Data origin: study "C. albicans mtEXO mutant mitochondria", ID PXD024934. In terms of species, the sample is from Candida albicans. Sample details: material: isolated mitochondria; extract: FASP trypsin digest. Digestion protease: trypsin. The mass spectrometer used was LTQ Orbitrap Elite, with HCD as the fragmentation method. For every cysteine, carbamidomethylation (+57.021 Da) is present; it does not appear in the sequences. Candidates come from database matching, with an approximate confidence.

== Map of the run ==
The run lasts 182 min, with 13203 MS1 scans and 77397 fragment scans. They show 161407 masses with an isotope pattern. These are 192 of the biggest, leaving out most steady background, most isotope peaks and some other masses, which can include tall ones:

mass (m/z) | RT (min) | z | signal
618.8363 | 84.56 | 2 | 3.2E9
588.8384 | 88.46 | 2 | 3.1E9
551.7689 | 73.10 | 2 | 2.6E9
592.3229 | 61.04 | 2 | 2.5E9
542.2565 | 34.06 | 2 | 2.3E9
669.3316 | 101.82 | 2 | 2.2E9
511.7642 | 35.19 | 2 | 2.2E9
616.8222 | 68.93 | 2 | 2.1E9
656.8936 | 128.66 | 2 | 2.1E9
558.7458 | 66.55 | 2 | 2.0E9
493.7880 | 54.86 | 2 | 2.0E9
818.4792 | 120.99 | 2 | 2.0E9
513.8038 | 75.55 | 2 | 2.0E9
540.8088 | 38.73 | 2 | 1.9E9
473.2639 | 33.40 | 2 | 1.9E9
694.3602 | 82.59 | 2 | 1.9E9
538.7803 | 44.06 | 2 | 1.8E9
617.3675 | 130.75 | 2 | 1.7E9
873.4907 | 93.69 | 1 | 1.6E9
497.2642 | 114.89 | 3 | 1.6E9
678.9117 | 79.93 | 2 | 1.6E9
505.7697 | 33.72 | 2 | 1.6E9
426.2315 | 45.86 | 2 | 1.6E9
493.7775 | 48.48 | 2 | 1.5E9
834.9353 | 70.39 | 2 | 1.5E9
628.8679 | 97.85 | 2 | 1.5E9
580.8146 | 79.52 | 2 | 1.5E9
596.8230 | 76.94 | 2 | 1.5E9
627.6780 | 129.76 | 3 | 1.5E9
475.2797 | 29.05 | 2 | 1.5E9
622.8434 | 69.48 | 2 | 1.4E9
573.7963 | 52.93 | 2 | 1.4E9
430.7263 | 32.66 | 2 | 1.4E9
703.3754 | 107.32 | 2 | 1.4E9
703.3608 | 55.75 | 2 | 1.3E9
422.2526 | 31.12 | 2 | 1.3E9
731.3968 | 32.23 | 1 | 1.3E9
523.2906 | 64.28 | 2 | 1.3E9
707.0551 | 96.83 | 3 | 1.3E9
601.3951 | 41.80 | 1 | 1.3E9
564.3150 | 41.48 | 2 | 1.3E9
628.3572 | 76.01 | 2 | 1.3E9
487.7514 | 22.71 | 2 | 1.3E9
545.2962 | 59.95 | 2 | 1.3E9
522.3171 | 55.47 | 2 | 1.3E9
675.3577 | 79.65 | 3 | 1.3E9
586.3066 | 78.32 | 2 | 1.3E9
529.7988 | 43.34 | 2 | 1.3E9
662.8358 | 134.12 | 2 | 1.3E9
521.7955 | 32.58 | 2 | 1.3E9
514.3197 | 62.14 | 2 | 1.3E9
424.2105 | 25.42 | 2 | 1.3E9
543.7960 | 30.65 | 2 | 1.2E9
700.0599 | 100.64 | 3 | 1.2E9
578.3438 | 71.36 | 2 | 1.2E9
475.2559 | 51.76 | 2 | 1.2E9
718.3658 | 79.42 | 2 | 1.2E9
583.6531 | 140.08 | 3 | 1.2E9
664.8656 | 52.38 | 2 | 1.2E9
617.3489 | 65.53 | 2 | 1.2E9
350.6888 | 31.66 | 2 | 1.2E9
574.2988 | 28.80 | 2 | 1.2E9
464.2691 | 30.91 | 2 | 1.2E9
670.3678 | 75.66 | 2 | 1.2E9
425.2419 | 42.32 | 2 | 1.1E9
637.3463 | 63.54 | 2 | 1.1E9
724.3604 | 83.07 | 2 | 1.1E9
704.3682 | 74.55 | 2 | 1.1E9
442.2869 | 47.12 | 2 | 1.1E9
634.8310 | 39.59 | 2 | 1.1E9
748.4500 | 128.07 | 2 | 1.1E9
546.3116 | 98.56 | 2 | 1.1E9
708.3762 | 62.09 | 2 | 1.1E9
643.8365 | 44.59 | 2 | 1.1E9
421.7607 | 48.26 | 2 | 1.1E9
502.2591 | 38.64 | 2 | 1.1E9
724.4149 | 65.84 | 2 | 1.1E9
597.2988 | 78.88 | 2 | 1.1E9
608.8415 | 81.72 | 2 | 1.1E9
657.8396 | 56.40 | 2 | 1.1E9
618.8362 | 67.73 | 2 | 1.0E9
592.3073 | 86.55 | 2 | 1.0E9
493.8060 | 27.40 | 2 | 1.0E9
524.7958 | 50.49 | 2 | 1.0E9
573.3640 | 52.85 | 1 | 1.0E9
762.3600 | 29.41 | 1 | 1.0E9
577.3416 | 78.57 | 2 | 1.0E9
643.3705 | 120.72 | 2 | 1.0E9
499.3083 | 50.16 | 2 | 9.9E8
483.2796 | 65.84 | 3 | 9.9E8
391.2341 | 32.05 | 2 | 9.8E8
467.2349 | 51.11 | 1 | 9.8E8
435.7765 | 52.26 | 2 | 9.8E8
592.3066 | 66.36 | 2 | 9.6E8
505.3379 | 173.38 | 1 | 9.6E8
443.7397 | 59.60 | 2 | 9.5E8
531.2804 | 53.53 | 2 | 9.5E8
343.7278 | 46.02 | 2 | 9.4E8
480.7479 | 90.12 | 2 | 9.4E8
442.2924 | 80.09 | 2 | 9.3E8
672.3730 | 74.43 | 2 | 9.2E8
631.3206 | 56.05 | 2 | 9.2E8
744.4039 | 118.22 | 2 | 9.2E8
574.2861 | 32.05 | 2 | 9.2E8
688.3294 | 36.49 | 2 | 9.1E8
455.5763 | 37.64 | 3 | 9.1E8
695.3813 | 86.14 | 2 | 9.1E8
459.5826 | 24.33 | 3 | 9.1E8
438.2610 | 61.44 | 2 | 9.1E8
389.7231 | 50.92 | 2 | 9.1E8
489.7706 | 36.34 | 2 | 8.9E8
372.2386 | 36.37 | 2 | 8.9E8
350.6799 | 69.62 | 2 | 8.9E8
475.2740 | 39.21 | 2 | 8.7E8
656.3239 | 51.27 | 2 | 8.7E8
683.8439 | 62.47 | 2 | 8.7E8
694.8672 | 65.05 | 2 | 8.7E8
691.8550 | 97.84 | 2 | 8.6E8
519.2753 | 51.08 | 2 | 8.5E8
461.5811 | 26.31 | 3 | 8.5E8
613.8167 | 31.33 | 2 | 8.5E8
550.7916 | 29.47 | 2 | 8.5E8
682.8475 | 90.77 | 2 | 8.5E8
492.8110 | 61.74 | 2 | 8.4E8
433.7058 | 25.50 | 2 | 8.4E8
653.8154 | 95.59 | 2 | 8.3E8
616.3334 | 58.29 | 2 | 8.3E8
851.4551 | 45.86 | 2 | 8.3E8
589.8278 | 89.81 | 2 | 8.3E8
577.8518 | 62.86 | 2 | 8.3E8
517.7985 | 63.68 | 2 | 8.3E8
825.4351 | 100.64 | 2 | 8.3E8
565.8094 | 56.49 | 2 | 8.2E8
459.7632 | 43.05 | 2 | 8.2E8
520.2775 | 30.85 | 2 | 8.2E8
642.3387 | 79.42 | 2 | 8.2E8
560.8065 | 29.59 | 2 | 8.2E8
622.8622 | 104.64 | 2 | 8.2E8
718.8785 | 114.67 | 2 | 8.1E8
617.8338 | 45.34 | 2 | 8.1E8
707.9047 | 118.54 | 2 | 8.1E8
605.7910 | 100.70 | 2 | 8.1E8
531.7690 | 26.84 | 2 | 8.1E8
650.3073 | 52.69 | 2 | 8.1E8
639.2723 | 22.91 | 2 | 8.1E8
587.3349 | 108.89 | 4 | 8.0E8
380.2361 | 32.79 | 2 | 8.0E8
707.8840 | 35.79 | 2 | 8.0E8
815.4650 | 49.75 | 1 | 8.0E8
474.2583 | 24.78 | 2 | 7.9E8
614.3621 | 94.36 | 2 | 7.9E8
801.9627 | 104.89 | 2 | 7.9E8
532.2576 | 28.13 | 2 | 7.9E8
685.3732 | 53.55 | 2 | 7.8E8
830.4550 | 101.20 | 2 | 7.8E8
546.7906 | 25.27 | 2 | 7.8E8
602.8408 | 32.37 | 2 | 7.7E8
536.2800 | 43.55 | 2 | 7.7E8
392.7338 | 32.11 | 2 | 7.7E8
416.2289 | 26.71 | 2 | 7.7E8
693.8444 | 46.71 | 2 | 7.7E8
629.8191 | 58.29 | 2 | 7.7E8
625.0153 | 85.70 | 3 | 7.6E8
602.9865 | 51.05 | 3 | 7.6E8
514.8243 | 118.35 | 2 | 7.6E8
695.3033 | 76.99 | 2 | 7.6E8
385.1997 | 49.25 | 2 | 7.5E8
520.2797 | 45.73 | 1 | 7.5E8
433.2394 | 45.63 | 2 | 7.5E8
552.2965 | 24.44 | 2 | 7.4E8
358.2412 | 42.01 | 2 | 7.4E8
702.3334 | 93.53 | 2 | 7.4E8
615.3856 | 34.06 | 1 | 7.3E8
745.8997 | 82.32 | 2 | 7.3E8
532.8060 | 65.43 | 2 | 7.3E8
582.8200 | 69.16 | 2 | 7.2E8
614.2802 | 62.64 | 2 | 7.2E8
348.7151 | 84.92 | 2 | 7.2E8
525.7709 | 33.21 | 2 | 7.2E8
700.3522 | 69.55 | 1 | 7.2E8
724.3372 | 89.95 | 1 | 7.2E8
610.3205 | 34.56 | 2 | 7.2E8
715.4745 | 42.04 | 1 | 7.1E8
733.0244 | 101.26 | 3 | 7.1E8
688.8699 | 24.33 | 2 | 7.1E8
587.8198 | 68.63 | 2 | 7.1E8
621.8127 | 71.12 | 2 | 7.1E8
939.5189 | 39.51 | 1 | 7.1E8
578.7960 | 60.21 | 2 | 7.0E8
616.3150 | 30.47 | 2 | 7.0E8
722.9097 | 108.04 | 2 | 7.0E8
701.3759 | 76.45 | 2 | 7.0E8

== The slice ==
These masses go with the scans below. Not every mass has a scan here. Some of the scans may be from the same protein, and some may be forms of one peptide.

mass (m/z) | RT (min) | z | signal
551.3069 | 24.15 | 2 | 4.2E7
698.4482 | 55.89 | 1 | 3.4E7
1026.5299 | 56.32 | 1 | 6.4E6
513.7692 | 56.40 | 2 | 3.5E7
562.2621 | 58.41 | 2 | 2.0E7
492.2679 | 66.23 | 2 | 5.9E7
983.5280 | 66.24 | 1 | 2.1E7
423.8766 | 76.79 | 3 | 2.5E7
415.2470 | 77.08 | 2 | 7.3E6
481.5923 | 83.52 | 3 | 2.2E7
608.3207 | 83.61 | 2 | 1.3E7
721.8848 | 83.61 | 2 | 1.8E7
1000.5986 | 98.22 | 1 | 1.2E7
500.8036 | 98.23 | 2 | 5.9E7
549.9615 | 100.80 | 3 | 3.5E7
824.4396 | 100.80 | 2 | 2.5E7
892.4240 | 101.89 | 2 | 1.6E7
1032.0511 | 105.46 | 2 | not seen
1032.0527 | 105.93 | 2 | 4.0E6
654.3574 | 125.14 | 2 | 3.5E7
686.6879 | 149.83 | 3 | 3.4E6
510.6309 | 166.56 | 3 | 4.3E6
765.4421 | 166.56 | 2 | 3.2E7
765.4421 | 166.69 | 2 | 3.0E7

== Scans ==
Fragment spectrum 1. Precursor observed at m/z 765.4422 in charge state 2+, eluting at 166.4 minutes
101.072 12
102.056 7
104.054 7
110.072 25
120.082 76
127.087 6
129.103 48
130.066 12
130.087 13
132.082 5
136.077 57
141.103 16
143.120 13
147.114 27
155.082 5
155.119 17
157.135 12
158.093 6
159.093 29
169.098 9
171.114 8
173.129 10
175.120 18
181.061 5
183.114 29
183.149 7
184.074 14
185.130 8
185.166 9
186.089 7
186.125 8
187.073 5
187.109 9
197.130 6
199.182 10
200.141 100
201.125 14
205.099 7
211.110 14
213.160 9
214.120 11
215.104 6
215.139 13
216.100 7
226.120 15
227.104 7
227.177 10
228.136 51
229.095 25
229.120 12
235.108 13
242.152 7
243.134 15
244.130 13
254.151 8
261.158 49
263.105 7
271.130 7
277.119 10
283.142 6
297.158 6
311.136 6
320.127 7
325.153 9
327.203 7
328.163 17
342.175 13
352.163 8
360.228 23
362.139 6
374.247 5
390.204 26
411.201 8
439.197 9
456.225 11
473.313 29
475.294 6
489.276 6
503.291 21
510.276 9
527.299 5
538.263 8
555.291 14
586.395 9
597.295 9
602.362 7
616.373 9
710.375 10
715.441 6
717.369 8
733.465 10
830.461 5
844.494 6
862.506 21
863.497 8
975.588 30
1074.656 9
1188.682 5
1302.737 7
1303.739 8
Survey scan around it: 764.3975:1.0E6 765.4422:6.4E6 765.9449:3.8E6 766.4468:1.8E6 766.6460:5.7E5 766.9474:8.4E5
Assignments:
ion	m/z
immonium E	102.056
immonium F	120.082
y1-H2O	129.103
y1-NH3	130.087
y1	147.114
a2	200.141
b2-NH3	211.110
b2	228.136
y2-NH3	244.130
y2	261.158
b3-NH3	325.153
int(NVI)	327.203
int(NNV)	328.163
b3	342.175
y3	360.228
int(FIL)	374.247
int(IEF)	390.204
b4-NH3	439.197
b4	456.225
y4	473.313
int(VIEF)	489.276
int(IEFI)	503.291
a5	527.299
b5-NH3	538.263
b5	555.291
y5	586.395
y6	733.465
y7-H2O	844.494
y7	862.506
y8	975.588
y9	1074.656
y10	1188.682
y11	1302.737
y11 13C	1303.739
Proposed peptide: NLNNVIEFILVNK
Reliability: 0.99
Source protein: Phospholipid/glycerol acyltransferase domain-containing protein (CAALFM_C209070CA, A0A1D8PIC6)

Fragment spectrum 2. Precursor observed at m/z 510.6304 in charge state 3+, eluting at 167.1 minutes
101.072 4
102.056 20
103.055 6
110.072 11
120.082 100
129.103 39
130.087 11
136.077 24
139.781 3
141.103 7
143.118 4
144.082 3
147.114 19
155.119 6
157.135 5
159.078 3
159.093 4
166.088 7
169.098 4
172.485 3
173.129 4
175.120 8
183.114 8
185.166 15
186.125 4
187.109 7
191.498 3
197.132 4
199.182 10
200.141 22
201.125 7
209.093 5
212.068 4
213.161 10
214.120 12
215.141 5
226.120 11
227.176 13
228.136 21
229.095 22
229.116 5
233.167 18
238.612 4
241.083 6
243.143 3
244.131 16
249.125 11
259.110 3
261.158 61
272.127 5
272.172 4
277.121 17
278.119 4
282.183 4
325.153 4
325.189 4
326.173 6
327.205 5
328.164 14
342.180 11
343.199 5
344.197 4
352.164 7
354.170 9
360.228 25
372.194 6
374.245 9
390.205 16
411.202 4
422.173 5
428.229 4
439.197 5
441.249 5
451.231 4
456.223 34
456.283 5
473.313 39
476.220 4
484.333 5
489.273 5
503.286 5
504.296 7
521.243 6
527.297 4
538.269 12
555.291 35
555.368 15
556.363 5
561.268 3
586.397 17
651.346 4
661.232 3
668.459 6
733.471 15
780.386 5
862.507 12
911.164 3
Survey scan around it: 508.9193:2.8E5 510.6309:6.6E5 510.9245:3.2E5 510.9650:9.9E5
Same neutral mass as scan 1, in a different charge state. Shared peaks include scan 1's b5, y1, y2, y3, y4, y5, y6 and y7.
Assignments:
ion	m/z
immonium E	102.056
immonium F	120.082
y1-H2O	129.103
y1-NH3	130.087
y1	147.114
int(VI-CO)	185.166
int(NV-CO)	186.125
int(IL-CO)	199.182
a2	200.141
int(VI)	213.161
int(NV)	214.120
int(IL)	227.176
b2	228.136
int(NN)	229.095
y2-NH3	244.131
int(EF-CO)	249.125
int(EF-H2O)	259.110
y2	261.158
int(EF)	277.121
b3-NH3	325.153
int(NVI)	327.205
int(NNV)	328.164
b3	342.180
y3-NH3	343.199
y3	360.228
int(IEF-H2O)	372.194
int(FIL)	374.245
int(IEF)	390.205
a4	428.229
b4-NH3	439.197
int(LNNV)	441.249
b4	456.223
y4-NH3	456.283
y4	473.313
int(VIEF)	489.273
a5	527.297
b5-NH3	538.269
b5	555.291
y5	586.397
b6-NH3	651.346
y6	733.471
b7-NH3	780.386
y7	862.507
Proposed peptide: NLNNVIEFILVNK
Reliability: 0.99
Source protein: Phospholipid/glycerol acyltransferase domain-containing protein (CAALFM_C209070CA, A0A1D8PIC6)

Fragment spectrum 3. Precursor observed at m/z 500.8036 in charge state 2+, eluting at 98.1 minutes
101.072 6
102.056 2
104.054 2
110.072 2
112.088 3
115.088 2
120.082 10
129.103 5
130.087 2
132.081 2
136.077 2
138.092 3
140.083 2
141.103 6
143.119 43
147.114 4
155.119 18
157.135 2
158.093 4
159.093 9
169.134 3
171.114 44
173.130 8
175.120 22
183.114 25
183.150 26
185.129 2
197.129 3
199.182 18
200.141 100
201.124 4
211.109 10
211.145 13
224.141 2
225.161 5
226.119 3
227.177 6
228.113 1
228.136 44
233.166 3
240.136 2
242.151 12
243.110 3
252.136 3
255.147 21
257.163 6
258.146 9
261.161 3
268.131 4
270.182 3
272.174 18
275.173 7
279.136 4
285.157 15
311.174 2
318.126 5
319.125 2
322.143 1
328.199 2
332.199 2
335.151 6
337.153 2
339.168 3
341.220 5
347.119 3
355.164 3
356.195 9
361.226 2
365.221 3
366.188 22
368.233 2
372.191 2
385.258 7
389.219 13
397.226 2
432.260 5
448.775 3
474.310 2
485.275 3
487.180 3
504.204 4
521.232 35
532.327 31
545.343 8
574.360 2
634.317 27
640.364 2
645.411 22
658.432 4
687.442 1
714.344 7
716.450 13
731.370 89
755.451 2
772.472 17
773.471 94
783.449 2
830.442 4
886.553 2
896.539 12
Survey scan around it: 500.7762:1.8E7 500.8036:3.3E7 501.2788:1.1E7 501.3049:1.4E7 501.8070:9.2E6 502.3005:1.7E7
Assignments:
ion	m/z
immonium R-NH3	112.088
immonium F	120.082
int(AI-CO)	157.135
y1-NH3	158.093
y1	175.120
int(IP-CO)	183.150
int(AI)	185.129
a2	200.141
b2-NH3	211.109
int(IP)	211.145
b2	228.136
int(IF-CO)	233.166
int(LGA)	242.151
y2-NH3	255.147
a3	257.163
int(IF)	261.161
b3-NH3	268.131
y2	272.174
b3	285.157
a4	328.199
int(AIF)	332.199
b4-NH3	339.168
b4	356.195
y3-NH3	368.233
y3	385.258
int(GAIF)	389.219
y4	532.327
y5	645.411
y6	716.450
y7	773.471
y8	886.553
Proposed peptide: NLGAIFIPR
Reliability: 0.99
Source protein: Phospholipid/glycerol acyltransferase domain-containing protein (CAALFM_C209070CA, A0A1D8PIC6)
Likely co-fragmented peptide: GLVPLWCR/2 at m/z 500.78, with b2 171.114, b3 270.182, y2 335.151, y3 521.232, y4 634.317, y5 731.370, y6 830.442

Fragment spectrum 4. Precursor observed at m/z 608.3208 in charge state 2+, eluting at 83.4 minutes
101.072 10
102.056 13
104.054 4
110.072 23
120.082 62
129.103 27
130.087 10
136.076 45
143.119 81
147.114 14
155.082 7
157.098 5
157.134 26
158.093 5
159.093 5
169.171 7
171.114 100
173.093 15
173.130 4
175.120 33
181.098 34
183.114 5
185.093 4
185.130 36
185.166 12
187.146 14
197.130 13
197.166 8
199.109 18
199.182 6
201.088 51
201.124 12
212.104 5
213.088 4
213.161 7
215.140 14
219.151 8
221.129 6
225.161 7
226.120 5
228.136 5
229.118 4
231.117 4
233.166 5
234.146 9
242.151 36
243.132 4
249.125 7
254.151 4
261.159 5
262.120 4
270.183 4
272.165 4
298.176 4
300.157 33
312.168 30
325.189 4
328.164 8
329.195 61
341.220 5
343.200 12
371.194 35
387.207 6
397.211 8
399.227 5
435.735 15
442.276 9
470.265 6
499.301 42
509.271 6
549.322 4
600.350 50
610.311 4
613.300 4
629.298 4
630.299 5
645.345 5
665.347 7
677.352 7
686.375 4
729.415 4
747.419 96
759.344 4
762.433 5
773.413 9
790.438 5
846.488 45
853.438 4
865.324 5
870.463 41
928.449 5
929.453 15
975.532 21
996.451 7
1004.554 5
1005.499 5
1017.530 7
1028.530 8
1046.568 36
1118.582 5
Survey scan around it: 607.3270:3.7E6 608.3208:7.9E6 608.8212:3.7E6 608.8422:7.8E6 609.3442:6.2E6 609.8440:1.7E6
Assignments:
ion	m/z
immonium H	110.072
immonium F	120.082
y1-NH3	158.093
a2	171.114
y1	175.120
b2-H2O	181.098
b2	199.109
b3-H2O	328.164
y6 2+	387.207
y7 2+	435.735
y8 2+	509.271
y4	549.322
y5	686.375
y6	773.413
y7-NH3	853.438
y7	870.463
b8	928.449
y8	1017.530
y9	1118.582
Proposed peptide: PTFPSHNFIR
Reliability: 0.99
Source protein: Phospholipid/glycerol acyltransferase domain-containing protein (CAALFM_C209070CA, A0A1D8PIC6)

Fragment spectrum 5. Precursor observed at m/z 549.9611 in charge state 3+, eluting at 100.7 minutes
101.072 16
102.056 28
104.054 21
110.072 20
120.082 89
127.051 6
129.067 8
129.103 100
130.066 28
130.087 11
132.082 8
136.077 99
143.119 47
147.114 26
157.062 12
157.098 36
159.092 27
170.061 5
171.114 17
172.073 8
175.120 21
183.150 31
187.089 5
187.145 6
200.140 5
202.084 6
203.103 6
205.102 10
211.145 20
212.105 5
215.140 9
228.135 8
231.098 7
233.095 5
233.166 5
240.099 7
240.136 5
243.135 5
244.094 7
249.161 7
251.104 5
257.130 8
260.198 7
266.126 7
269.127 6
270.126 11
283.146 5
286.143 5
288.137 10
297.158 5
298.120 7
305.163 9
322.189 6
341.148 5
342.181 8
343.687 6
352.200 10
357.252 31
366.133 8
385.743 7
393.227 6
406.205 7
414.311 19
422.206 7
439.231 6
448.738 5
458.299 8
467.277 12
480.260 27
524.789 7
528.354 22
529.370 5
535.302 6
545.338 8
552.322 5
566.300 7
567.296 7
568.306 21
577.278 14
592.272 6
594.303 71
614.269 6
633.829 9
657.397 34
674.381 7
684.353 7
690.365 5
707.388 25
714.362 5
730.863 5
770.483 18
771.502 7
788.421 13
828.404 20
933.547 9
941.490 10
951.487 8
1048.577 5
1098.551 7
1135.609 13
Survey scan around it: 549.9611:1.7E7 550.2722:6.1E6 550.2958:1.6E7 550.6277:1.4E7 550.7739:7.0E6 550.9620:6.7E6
Assignments:
ion	m/z
immonium Q	101.072
immonium H	110.072
immonium F	120.082
y1	175.120
a2	187.145
b2	215.140
y2-NH3	305.163
y2	322.189
b3	352.200
y3	393.227
b4	480.260
b5	567.296
y5-NH3	577.278
y5	594.303
y6-NH3	690.365
y6	707.388
b6	714.362
b7	828.404
b8	941.490
Proposed peptide: TLHQSFNLLNSAFR
Reliability: 0.99
Source protein: Phospholipid/glycerol acyltransferase domain-containing protein (CAALFM_C209070CA, A0A1D8PIC6)

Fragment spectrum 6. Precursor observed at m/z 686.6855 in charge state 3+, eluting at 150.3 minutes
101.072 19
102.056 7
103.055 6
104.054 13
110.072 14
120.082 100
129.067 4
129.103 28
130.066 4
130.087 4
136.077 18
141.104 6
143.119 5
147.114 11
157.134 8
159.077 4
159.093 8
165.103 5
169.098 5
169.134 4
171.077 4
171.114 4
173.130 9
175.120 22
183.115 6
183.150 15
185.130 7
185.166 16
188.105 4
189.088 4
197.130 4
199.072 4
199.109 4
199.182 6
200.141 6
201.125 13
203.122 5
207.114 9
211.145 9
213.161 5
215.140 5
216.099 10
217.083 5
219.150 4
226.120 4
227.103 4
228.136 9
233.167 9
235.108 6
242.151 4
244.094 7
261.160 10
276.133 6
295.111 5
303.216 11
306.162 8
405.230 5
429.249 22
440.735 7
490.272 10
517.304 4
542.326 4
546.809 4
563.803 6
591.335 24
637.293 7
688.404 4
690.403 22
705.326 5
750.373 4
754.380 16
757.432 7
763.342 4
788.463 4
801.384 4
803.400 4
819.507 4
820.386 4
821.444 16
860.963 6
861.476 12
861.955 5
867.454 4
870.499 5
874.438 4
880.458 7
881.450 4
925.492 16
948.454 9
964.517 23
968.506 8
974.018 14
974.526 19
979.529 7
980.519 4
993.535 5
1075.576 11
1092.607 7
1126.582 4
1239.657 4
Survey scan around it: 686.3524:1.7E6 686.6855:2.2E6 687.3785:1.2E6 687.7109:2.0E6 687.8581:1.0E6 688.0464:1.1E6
Assignments:
ion	m/z
immonium Q	101.072
immonium E	102.056
immonium F	120.082
immonium Y	136.077
y1	175.120
a2	188.105
b2-NH3	199.072
b2	216.099
b6	705.326
y6	754.380
b7-NH3	801.384
b8-NH3	948.454
y8	964.517
y10	1239.657
Proposed peptide: NTDFNLLFQPISVTYER with an M+1 precursor
Reliability: 0.85
Other possibilities: other (prob. 0.15)
Source protein: Phospholipid/glycerol acyltransferase domain-containing protein (CAALFM_C209070CA, A0A1D8PIC6)

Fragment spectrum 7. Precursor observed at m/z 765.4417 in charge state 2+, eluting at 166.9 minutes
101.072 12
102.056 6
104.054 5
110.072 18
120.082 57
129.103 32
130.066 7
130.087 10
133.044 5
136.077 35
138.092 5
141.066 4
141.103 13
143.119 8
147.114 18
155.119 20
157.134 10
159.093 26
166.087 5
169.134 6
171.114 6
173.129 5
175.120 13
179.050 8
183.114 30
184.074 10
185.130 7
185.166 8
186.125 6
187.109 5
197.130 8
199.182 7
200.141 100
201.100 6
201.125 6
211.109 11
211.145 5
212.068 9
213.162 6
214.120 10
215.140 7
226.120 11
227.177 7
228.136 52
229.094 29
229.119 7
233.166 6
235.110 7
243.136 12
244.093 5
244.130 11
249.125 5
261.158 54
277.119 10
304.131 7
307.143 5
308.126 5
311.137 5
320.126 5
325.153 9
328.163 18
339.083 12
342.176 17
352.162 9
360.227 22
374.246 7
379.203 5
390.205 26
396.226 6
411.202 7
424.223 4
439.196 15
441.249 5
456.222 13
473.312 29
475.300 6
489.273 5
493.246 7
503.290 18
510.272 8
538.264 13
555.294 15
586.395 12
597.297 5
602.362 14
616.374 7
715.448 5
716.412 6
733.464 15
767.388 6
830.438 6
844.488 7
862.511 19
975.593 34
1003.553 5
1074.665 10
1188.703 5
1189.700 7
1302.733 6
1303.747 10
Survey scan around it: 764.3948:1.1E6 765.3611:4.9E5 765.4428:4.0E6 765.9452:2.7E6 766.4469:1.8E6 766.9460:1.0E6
Same neutral mass as scan 2, in a different charge state and at about the same time. Recurring here: that scan's b5, y1, y2, y3, y4, y5, y6 and y7.
Assignments:
ion	m/z
immonium E	102.056
immonium F	120.082
y1-H2O	129.103
y1-NH3	130.087
y1	147.114
int(VI-CO)	185.166
int(NV-CO)	186.125
int(IL-CO)	199.182
a2	200.141
int(NN-CO)	201.100
b2-NH3	211.109
int(VI)	213.162
int(NV)	214.120
int(IE-CO)	215.140
int(IL)	227.177
b2	228.136
int(NN)	229.094
int(IE)	243.136
y2-NH3	244.130
int(EF-CO)	249.125
y2	261.158
int(EF)	277.119
b3-NH3	325.153
int(NNV)	328.163
b3	342.176
y3	360.227
int(FIL)	374.246
int(IEF)	390.205
b4-NH3	439.196
int(LNNV)	441.249
b4	456.222
y4	473.312
int(VIEF)	489.273
int(IEFI)	503.290
b5-NH3	538.264
b5	555.294
y5	586.395
y6	733.464
y7-H2O	844.488
y7	862.511
y8	975.593
y9	1074.665
y10	1188.703
y10 13C	1189.700
y11	1302.733
y11 13C	1303.747
Proposed peptide: NLNNVIEFILVNK
Reliability: 0.99
Source protein: Phospholipid/glycerol acyltransferase domain-containing protein (CAALFM_C209070CA, A0A1D8PIC6)

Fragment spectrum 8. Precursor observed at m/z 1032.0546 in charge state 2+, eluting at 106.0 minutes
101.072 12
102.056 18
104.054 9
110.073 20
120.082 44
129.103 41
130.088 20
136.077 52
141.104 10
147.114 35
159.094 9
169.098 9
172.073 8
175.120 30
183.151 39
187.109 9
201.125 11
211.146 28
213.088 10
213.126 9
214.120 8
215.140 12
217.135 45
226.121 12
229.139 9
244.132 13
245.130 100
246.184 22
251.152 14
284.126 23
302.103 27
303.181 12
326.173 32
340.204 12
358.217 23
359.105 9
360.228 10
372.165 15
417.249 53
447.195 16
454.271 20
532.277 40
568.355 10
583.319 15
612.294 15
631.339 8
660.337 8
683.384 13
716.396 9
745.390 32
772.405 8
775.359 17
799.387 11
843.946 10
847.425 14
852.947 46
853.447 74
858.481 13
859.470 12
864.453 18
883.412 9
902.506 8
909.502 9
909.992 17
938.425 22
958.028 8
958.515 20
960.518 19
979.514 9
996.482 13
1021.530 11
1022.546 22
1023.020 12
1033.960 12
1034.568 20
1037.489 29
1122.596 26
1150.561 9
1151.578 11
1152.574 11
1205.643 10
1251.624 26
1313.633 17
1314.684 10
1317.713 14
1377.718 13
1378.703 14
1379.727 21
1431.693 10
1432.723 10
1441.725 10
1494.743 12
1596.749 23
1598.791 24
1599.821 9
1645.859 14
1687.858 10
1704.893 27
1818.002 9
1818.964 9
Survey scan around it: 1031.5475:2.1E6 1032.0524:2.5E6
Assignments:
ion	m/z
immonium E	102.056
immonium F	120.082
y1-H2O	129.103
y1-NH3	130.088
immonium Y	136.077
y1	147.114
int(GN)	172.073
int(PL-CO)	183.151
int(PL)	211.146
int(NV)	214.120
a2	217.135
int(DK)	244.132
b2	245.130
y2	246.184
int(PID)	326.173
b3-H2O	340.204
b3	358.217
y3	360.228
y4	417.249
int(PIDK)	454.271
y5	532.277
b5	568.355
y6	631.339
b6	683.384
b12 2+	716.396
y7	745.390
y15-H2O 2+	843.946
y15 2+	852.947
y15 2+ 13C	853.447
y8	858.481
y16 2+	909.502
y17 2+	958.028
b17 2+	958.515
y9	1021.530
p-H2O 2+	1022.546
p-NH3 2+	1023.020
y10	1122.596
y11	1251.624
b11	1317.713
y12	1379.727
y13	1494.743
b14	1645.859
y15-NH3	1687.858
y15	1704.893
y16	1818.002
Proposed peptide: FPLPIDKETYINVDGNVK with an M+1 precursor
Reliability: 0.99
Source protein: Phospholipid/glycerol acyltransferase domain-containing protein (CAALFM_C209070CA, A0A1D8PIC6)

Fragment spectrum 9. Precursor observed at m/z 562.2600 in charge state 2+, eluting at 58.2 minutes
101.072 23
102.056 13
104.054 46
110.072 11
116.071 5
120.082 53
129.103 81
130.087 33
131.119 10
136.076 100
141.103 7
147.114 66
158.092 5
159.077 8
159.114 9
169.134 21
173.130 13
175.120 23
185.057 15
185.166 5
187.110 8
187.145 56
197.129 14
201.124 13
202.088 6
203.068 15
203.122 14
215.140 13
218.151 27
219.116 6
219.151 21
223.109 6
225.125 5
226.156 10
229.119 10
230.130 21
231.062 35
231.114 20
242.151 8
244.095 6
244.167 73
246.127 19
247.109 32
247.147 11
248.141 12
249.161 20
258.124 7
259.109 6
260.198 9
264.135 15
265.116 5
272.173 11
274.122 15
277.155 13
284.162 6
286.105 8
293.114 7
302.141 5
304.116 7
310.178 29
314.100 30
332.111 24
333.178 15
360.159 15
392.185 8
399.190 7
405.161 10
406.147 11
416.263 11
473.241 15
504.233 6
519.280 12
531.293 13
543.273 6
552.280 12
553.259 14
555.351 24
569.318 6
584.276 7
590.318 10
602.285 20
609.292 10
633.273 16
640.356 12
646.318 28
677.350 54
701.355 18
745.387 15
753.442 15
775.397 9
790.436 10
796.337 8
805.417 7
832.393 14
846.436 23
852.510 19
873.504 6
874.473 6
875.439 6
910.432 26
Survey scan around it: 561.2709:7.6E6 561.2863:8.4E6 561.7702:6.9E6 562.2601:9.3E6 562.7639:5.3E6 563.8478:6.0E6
Assignments:
ion	m/z
a1	101.072
immonium E	102.056
immonium M	104.054
y1-H2O	129.103
y1-NH3	130.087
immonium Y	136.076
y1	147.114
a2	264.135
b2-H2O	274.122
y2	310.178
int(MVE)	360.159
int(VEY)	392.185
b3-H2O	405.161
b3-NH3	406.147
y3	473.241
b4-H2O	504.233
p-H2O 2+	553.259
y4-H2O	584.276
y4	602.285
b5-H2O	633.273
y5	701.355
b6-H2O	796.337
y6	832.393
Proposed peptide: QYMVEYYK
Reliability: 0.90
Source protein: Phospholipid/glycerol acyltransferase domain-containing protein (CAALFM_C209070CA, A0A1D8PIC6)
Likely co-fragmented peptide: DDTISASVDAK/2 at m/z 561.27, with y2 218.151, b2 231.062, b3 332.111, y3 333.178, y5 519.280, y6 590.318, y7 677.350, y8 790.436

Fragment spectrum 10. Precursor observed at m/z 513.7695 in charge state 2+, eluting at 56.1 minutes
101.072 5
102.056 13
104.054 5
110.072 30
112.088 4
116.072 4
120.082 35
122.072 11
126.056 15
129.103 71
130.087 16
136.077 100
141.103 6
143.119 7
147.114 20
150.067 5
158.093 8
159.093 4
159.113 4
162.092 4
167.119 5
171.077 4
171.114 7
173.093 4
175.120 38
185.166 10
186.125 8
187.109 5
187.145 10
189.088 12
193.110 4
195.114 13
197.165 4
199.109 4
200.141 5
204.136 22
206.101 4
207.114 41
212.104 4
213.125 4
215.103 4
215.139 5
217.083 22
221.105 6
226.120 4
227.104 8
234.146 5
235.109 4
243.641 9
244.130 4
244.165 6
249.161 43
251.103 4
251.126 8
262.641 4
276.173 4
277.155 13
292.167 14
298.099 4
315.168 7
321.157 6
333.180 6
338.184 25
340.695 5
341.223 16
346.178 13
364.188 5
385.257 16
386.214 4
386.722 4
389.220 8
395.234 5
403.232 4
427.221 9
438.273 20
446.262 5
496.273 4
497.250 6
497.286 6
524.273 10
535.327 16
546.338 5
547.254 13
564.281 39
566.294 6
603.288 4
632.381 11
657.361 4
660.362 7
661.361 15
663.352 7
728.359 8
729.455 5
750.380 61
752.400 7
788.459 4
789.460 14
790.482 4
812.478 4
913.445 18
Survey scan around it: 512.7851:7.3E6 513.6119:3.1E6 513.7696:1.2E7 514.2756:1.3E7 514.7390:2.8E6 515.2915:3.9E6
Assignments:
ion	m/z
immonium E	102.056
immonium R-NH3	112.088
immonium Y	136.077
y1-NH3	158.093
y1	175.120
a2	249.161
b2	277.155
y2-NH3	321.157
y2	338.184
b3-H2O	346.178
b3	364.188
y4-NH3	547.254
y4	564.281
y5	663.352
y6	750.380
y7	913.445
Proposed peptide: IYSVPEYR
Reliability: 0.99
Source protein: Phospholipid/glycerol acyltransferase domain-containing protein (CAALFM_C209070CA, A0A1D8PIC6)

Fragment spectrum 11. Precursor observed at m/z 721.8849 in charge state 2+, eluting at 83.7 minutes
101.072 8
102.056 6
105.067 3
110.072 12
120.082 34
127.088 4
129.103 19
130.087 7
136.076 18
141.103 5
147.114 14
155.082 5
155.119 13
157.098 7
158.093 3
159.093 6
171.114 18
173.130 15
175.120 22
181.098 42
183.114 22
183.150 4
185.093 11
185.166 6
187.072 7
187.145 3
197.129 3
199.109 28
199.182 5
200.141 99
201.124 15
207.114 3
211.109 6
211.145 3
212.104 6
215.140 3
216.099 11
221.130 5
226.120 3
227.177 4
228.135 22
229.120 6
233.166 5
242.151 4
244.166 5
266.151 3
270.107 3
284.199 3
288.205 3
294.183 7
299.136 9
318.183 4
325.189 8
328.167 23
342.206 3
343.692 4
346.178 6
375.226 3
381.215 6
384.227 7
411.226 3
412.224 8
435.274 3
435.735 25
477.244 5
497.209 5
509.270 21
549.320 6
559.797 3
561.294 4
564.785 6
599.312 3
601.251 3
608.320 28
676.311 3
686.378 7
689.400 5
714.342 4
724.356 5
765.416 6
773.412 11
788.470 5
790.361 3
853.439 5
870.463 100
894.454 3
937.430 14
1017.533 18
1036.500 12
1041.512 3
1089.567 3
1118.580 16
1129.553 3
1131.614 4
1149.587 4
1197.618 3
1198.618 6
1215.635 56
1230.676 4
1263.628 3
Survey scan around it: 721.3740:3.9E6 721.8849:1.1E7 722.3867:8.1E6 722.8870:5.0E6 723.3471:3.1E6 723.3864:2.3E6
Compared with scan 4, this peptide measures about 227.13 Da heavier. The two peak together, so the shorter may have broken off the longer in the ion source. The peaks in common include scan 4's y4, y5, y6, y7, y7 2+, y8, y8 2+ and y9.
Assignments:
ion	m/z
immonium H	110.072
immonium F	120.082
int(PS-CO)	157.098
y1-NH3	158.093
int(PT-CO)	171.114
y1	175.120
int(PT-H2O)	181.098
int(LP-CO)	183.150
int(PS)	185.093
int(PT)	199.109
a2	200.141
b2-NH3	211.109
int(LP)	211.145
b2	228.135
y2	288.205
b3	325.189
int(PTF-H2O)	328.167
int(PTF)	346.178
y3	435.274
y7 2+	435.735
y8 2+	509.270
y4	549.320
y9 2+	559.797
y10-H2O 2+	599.312
y10 2+	608.320
y5	686.378
y6	773.412
y7-NH3	853.439
y7	870.463
b8	894.454
y8	1017.533
y9	1118.580
y10-H2O	1197.618
y10-NH3	1198.618
y10	1215.635
Proposed peptide: NLPTFPSHNFIR
Reliability: 0.99
Source protein: Phospholipid/glycerol acyltransferase domain-containing protein (CAALFM_C209070CA, A0A1D8PIC6)

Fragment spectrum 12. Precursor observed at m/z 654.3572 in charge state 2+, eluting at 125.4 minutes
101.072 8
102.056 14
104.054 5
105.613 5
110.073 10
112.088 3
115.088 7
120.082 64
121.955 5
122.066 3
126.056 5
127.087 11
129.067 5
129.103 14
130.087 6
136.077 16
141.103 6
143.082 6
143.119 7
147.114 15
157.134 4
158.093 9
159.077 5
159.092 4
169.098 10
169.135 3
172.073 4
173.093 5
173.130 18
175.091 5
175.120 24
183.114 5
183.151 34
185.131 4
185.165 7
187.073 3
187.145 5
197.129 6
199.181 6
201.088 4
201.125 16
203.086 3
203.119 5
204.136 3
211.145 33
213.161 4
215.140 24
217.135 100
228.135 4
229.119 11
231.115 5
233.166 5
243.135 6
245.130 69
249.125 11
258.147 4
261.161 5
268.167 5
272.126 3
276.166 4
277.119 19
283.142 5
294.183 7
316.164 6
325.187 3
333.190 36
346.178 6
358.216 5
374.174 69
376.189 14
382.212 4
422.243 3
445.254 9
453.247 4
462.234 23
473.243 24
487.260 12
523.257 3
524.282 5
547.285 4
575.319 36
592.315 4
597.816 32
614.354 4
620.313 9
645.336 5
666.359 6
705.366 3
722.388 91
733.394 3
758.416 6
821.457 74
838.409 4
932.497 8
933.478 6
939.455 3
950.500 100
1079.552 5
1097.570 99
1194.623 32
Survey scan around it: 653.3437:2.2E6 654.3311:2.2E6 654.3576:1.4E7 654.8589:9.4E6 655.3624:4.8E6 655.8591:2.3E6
Assignments:
ion	m/z
immonium E	102.056
immonium R-NH3	112.088
immonium F	120.082
y1-NH3	158.093
int(GT)	159.077
y1	175.120
a2	183.151
int(EG)	187.073
int(EV-CO)	201.125
b2	211.145
int(IE-CO)	215.140
int(PF-CO)	217.135
int(EV)	229.119
int(FI-CO)	233.166
int(IE)	243.135
int(PF)	245.130
int(FE-CO)	249.125
int(FI)	261.161
y2	276.166
int(FE)	277.119
y3-NH3	316.164
y3	333.190
b3	358.216
int(PFE)	374.174
int(FEV)	376.189
y4	462.234
int(PFEV)	473.243
b4	487.260
int(FEVF)	523.257
y5	575.319
y10 2+	597.816
int(PFEVF)	620.313
y6-NH3	705.366
y6	722.388
b6	733.394
y7	821.457
y8-H2O	932.497
y8-NH3	933.478
y8	950.500
y9-H2O	1079.552
y9	1097.570
y10	1194.623
Proposed peptide: IPFEVFIEGTR
Reliability: 0.99
Source protein: Phospholipid/glycerol acyltransferase domain-containing protein (CAALFM_C209070CA, A0A1D8PIC6)

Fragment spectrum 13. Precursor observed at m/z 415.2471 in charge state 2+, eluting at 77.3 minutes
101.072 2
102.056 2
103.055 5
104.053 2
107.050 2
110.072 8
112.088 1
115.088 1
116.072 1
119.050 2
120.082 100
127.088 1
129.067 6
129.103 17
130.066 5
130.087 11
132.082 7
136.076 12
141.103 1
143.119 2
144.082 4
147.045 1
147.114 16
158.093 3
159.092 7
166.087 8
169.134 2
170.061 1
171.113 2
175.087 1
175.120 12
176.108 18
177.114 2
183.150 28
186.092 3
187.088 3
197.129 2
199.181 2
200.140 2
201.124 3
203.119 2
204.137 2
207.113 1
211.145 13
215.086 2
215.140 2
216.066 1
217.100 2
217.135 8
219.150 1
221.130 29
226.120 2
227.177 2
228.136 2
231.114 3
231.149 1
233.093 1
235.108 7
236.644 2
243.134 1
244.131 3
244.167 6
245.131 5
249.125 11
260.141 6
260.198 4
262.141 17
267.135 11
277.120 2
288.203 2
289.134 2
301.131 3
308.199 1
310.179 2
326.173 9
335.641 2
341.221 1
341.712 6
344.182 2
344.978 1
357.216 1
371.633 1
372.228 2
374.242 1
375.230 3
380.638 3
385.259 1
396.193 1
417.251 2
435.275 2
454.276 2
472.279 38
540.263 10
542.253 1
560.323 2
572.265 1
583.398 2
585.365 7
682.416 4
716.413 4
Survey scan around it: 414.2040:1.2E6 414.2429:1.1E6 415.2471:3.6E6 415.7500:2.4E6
Assignments:
ion	m/z
immonium F	120.082
y1-H2O	129.103
y1-NH3	130.087
y1	147.114
a2	217.135
y4 2+	236.644
y2-H2O	244.131
b2	245.131
y2	262.141
int(PLP)	308.199
int(PID)	326.173
y6 2+	341.712
y3-H2O	357.216
y3	375.230
y4	472.279
y5	585.365
y6	682.416
Proposed peptide: FPLPIDK
Reliability: 0.99
Source protein: Phospholipid/glycerol acyltransferase domain-containing protein (CAALFM_C209070CA, A0A1D8PIC6)

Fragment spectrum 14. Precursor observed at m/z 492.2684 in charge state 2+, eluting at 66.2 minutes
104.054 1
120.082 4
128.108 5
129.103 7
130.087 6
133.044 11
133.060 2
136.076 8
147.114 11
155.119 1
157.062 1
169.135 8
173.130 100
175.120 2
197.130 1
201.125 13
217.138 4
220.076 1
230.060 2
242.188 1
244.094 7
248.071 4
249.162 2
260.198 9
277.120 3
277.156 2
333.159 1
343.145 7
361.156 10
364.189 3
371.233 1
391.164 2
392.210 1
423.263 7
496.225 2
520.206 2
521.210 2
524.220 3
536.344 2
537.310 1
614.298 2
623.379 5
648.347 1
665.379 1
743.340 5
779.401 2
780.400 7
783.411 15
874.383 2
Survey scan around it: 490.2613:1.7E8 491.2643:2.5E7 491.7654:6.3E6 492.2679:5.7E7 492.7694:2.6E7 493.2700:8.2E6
Assignments:
ion	m/z
y1-H2O	129.103
y1-NH3	130.087
immonium C(cam)	133.044
immonium Y	136.076
y1	147.114
a2	173.130
b2	201.125
int(CS-CO)	220.076
int(CS-H2O)	230.060
y2-H2O	242.188
int(CS)	248.071
int(IY-CO)	249.162
y2	260.198
int(IY)	277.156
a3	333.159
b3-H2O	343.145
b3	361.156
int(SIY)	364.189
y6 2+	392.210
y3	423.263
int(CSIY)	524.220
y4	536.344
y5	623.379
y6	783.411
Proposed peptide: SLCSIYLK
Reliability: 0.99
Source protein: Phospholipid/glycerol acyltransferase domain-containing protein (CAALFM_C209070CA, A0A1D8PIC6)

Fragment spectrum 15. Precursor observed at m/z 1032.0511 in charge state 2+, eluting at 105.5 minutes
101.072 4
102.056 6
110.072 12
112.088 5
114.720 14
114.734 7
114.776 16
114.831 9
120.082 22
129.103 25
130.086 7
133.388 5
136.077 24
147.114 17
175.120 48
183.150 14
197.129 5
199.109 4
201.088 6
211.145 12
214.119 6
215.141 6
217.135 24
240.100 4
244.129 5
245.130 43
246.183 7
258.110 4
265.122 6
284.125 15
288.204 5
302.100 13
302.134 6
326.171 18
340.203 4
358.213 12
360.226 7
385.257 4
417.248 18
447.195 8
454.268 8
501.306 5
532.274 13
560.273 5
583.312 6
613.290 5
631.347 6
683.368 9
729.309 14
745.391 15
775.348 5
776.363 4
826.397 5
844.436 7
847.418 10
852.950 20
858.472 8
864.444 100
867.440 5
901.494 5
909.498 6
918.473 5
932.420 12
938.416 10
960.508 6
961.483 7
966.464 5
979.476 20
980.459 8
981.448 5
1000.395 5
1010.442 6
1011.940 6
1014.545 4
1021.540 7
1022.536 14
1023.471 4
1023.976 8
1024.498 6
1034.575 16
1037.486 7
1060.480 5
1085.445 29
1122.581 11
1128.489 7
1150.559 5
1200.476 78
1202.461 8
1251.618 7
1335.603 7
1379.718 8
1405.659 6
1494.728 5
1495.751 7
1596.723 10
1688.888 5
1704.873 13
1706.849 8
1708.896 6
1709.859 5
Assignments:
ion	m/z
immonium E	102.056
immonium F	120.082
y1-H2O	129.103
y1-NH3	130.086
immonium Y	136.077
y1	147.114
a2	217.135
b2	245.130
y2	246.183
int(PID)	326.171
b3-H2O	340.203
b3	358.213
y3	360.226
y4	417.248
int(PIDK)	454.268
y5	532.274
int(PIDKE)	583.312
y6	631.347
b6	683.368
y7	745.391
y15-NH3 2+	844.436
y15 2+	852.950
y8	858.472
y16 2+	909.498
y9	1021.540
p-H2O 2+	1022.536
y10	1122.581
y11	1251.618
y12	1379.718
y13	1494.728
y15	1704.873
Proposed peptide: FPLPIDKETYINVDGNVK with an M+1 precursor
Reliability: 0.99
Source protein: Phospholipid/glycerol acyltransferase domain-containing protein (CAALFM_C209070CA, A0A1D8PIC6)

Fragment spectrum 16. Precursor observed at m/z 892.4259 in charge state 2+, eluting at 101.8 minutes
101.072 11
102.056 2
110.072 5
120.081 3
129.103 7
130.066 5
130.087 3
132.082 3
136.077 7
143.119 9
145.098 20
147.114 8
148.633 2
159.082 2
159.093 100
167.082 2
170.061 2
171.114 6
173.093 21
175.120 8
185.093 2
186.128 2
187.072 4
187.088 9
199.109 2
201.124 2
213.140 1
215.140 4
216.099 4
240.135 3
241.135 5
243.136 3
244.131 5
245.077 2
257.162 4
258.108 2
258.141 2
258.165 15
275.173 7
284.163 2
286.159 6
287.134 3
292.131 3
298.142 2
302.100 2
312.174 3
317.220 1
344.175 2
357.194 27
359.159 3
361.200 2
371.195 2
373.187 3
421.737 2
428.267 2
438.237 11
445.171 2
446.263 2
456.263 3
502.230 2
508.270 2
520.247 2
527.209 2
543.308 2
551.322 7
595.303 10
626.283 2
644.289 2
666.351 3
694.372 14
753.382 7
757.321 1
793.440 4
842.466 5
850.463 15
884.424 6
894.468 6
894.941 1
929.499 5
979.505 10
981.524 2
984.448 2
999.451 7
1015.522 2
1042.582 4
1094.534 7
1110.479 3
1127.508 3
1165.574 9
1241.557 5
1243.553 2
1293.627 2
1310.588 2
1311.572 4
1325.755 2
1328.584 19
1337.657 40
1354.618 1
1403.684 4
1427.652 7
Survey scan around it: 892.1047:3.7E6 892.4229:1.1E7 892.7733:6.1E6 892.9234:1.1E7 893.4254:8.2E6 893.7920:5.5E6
Assignments:
ion	m/z
immonium Q	101.072
y1-H2O	129.103
y1-NH3	130.087
immonium Y	136.077
a2	143.119
y1	147.114
immonium W	159.093
b2	171.114
y2-H2O	257.162
y2	275.173
int(WV)	286.159
int(YQ)	292.131
b3	357.194
int(WVS)	373.187
a4	428.267
y3	438.237
int(SNQD)	445.171
b4	456.263
int(DLYQ)	520.247
y4	551.322
y5	666.351
y6	753.382
y7	884.424
y8	999.451
y9-NH3	1110.479
y9	1127.508
y10	1241.557
y11-H2O	1310.588
y11	1328.584
y12	1427.652
Proposed peptide: GIWVSNQDMSDLYQK
Reliability: 0.99
Source protein: Phospholipid/glycerol acyltransferase domain-containing protein (CAALFM_C209070CA, A0A1D8PIC6)

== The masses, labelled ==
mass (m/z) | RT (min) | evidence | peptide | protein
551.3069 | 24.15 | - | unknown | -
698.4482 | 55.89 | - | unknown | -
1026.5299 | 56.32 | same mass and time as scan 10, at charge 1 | IYSVPEYR | Phospholipid/glycerol acyltransferase domain-containing protein (A0A1D8PIC6)
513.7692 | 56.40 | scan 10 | IYSVPEYR | Phospholipid/glycerol acyltransferase domain-containing protein (A0A1D8PIC6)
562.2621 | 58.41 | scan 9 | QYMVEYYK | Phospholipid/glycerol acyltransferase domain-containing protein (A0A1D8PIC6)
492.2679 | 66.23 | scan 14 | SLCSIYLK | Phospholipid/glycerol acyltransferase domain-containing protein (A0A1D8PIC6)
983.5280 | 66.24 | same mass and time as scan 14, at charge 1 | SLCSIYLK | Phospholipid/glycerol acyltransferase domain-containing protein (A0A1D8PIC6)
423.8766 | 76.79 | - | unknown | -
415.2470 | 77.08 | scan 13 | FPLPIDK | Phospholipid/glycerol acyltransferase domain-containing protein (A0A1D8PIC6)
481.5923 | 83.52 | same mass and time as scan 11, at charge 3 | NLPTFPSHNFIR | Phospholipid/glycerol acyltransferase domain-containing protein (A0A1D8PIC6)
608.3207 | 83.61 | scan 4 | PTFPSHNFIR | Phospholipid/glycerol acyltransferase domain-containing protein (A0A1D8PIC6)
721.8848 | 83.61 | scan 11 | NLPTFPSHNFIR | Phospholipid/glycerol acyltransferase domain-containing protein (A0A1D8PIC6)
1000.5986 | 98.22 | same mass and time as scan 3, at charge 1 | NLGAIFIPR | Phospholipid/glycerol acyltransferase domain-containing protein (A0A1D8PIC6)
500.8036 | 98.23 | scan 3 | NLGAIFIPR | Phospholipid/glycerol acyltransferase domain-containing protein (A0A1D8PIC6)
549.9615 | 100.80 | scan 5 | TLHQSFNLLNSAFR | Phospholipid/glycerol acyltransferase domain-containing protein (A0A1D8PIC6)
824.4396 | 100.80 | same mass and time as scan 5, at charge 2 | TLHQSFNLLNSAFR | Phospholipid/glycerol acyltransferase domain-containing protein (A0A1D8PIC6)
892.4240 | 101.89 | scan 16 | GIWVSNQDMSDLYQK | Phospholipid/glycerol acyltransferase domain-containing protein (A0A1D8PIC6)
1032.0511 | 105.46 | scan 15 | FPLPIDKETYINVDGNVK with an M+1 precursor | Phospholipid/glycerol acyltransferase domain-containing protein (A0A1D8PIC6)
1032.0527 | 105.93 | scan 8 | FPLPIDKETYINVDGNVK with an M+1 precursor | Phospholipid/glycerol acyltransferase domain-containing protein (A0A1D8PIC6)
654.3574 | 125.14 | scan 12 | IPFEVFIEGTR | Phospholipid/glycerol acyltransferase domain-containing protein (A0A1D8PIC6)
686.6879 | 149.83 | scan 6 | NTDFNLLFQPISVTYER with an M+1 precursor | Phospholipid/glycerol acyltransferase domain-containing protein (A0A1D8PIC6)
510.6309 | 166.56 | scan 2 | NLNNVIEFILVNK | Phospholipid/glycerol acyltransferase domain-containing protein (A0A1D8PIC6)
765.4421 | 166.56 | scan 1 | NLNNVIEFILVNK | Phospholipid/glycerol acyltransferase domain-containing protein (A0A1D8PIC6)
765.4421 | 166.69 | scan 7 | NLNNVIEFILVNK | Phospholipid/glycerol acyltransferase domain-containing protein (A0A1D8PIC6)

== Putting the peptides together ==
- Scans 1, 2, 3, 4, 5, 6, 7, 8, 9, 10, 11, 12, 13, 14, 15 and 16: 13 peptides of Phospholipid/glycerol acyltransferase domain-containing protein (CAALFM_C209070CA, A0A1D8PIC6). These scans cover residues 29-60, 71-78, 138-145, 151-162, 179-193, 247-255, 266-289, 305-312 and 319-335 of its 803 residues.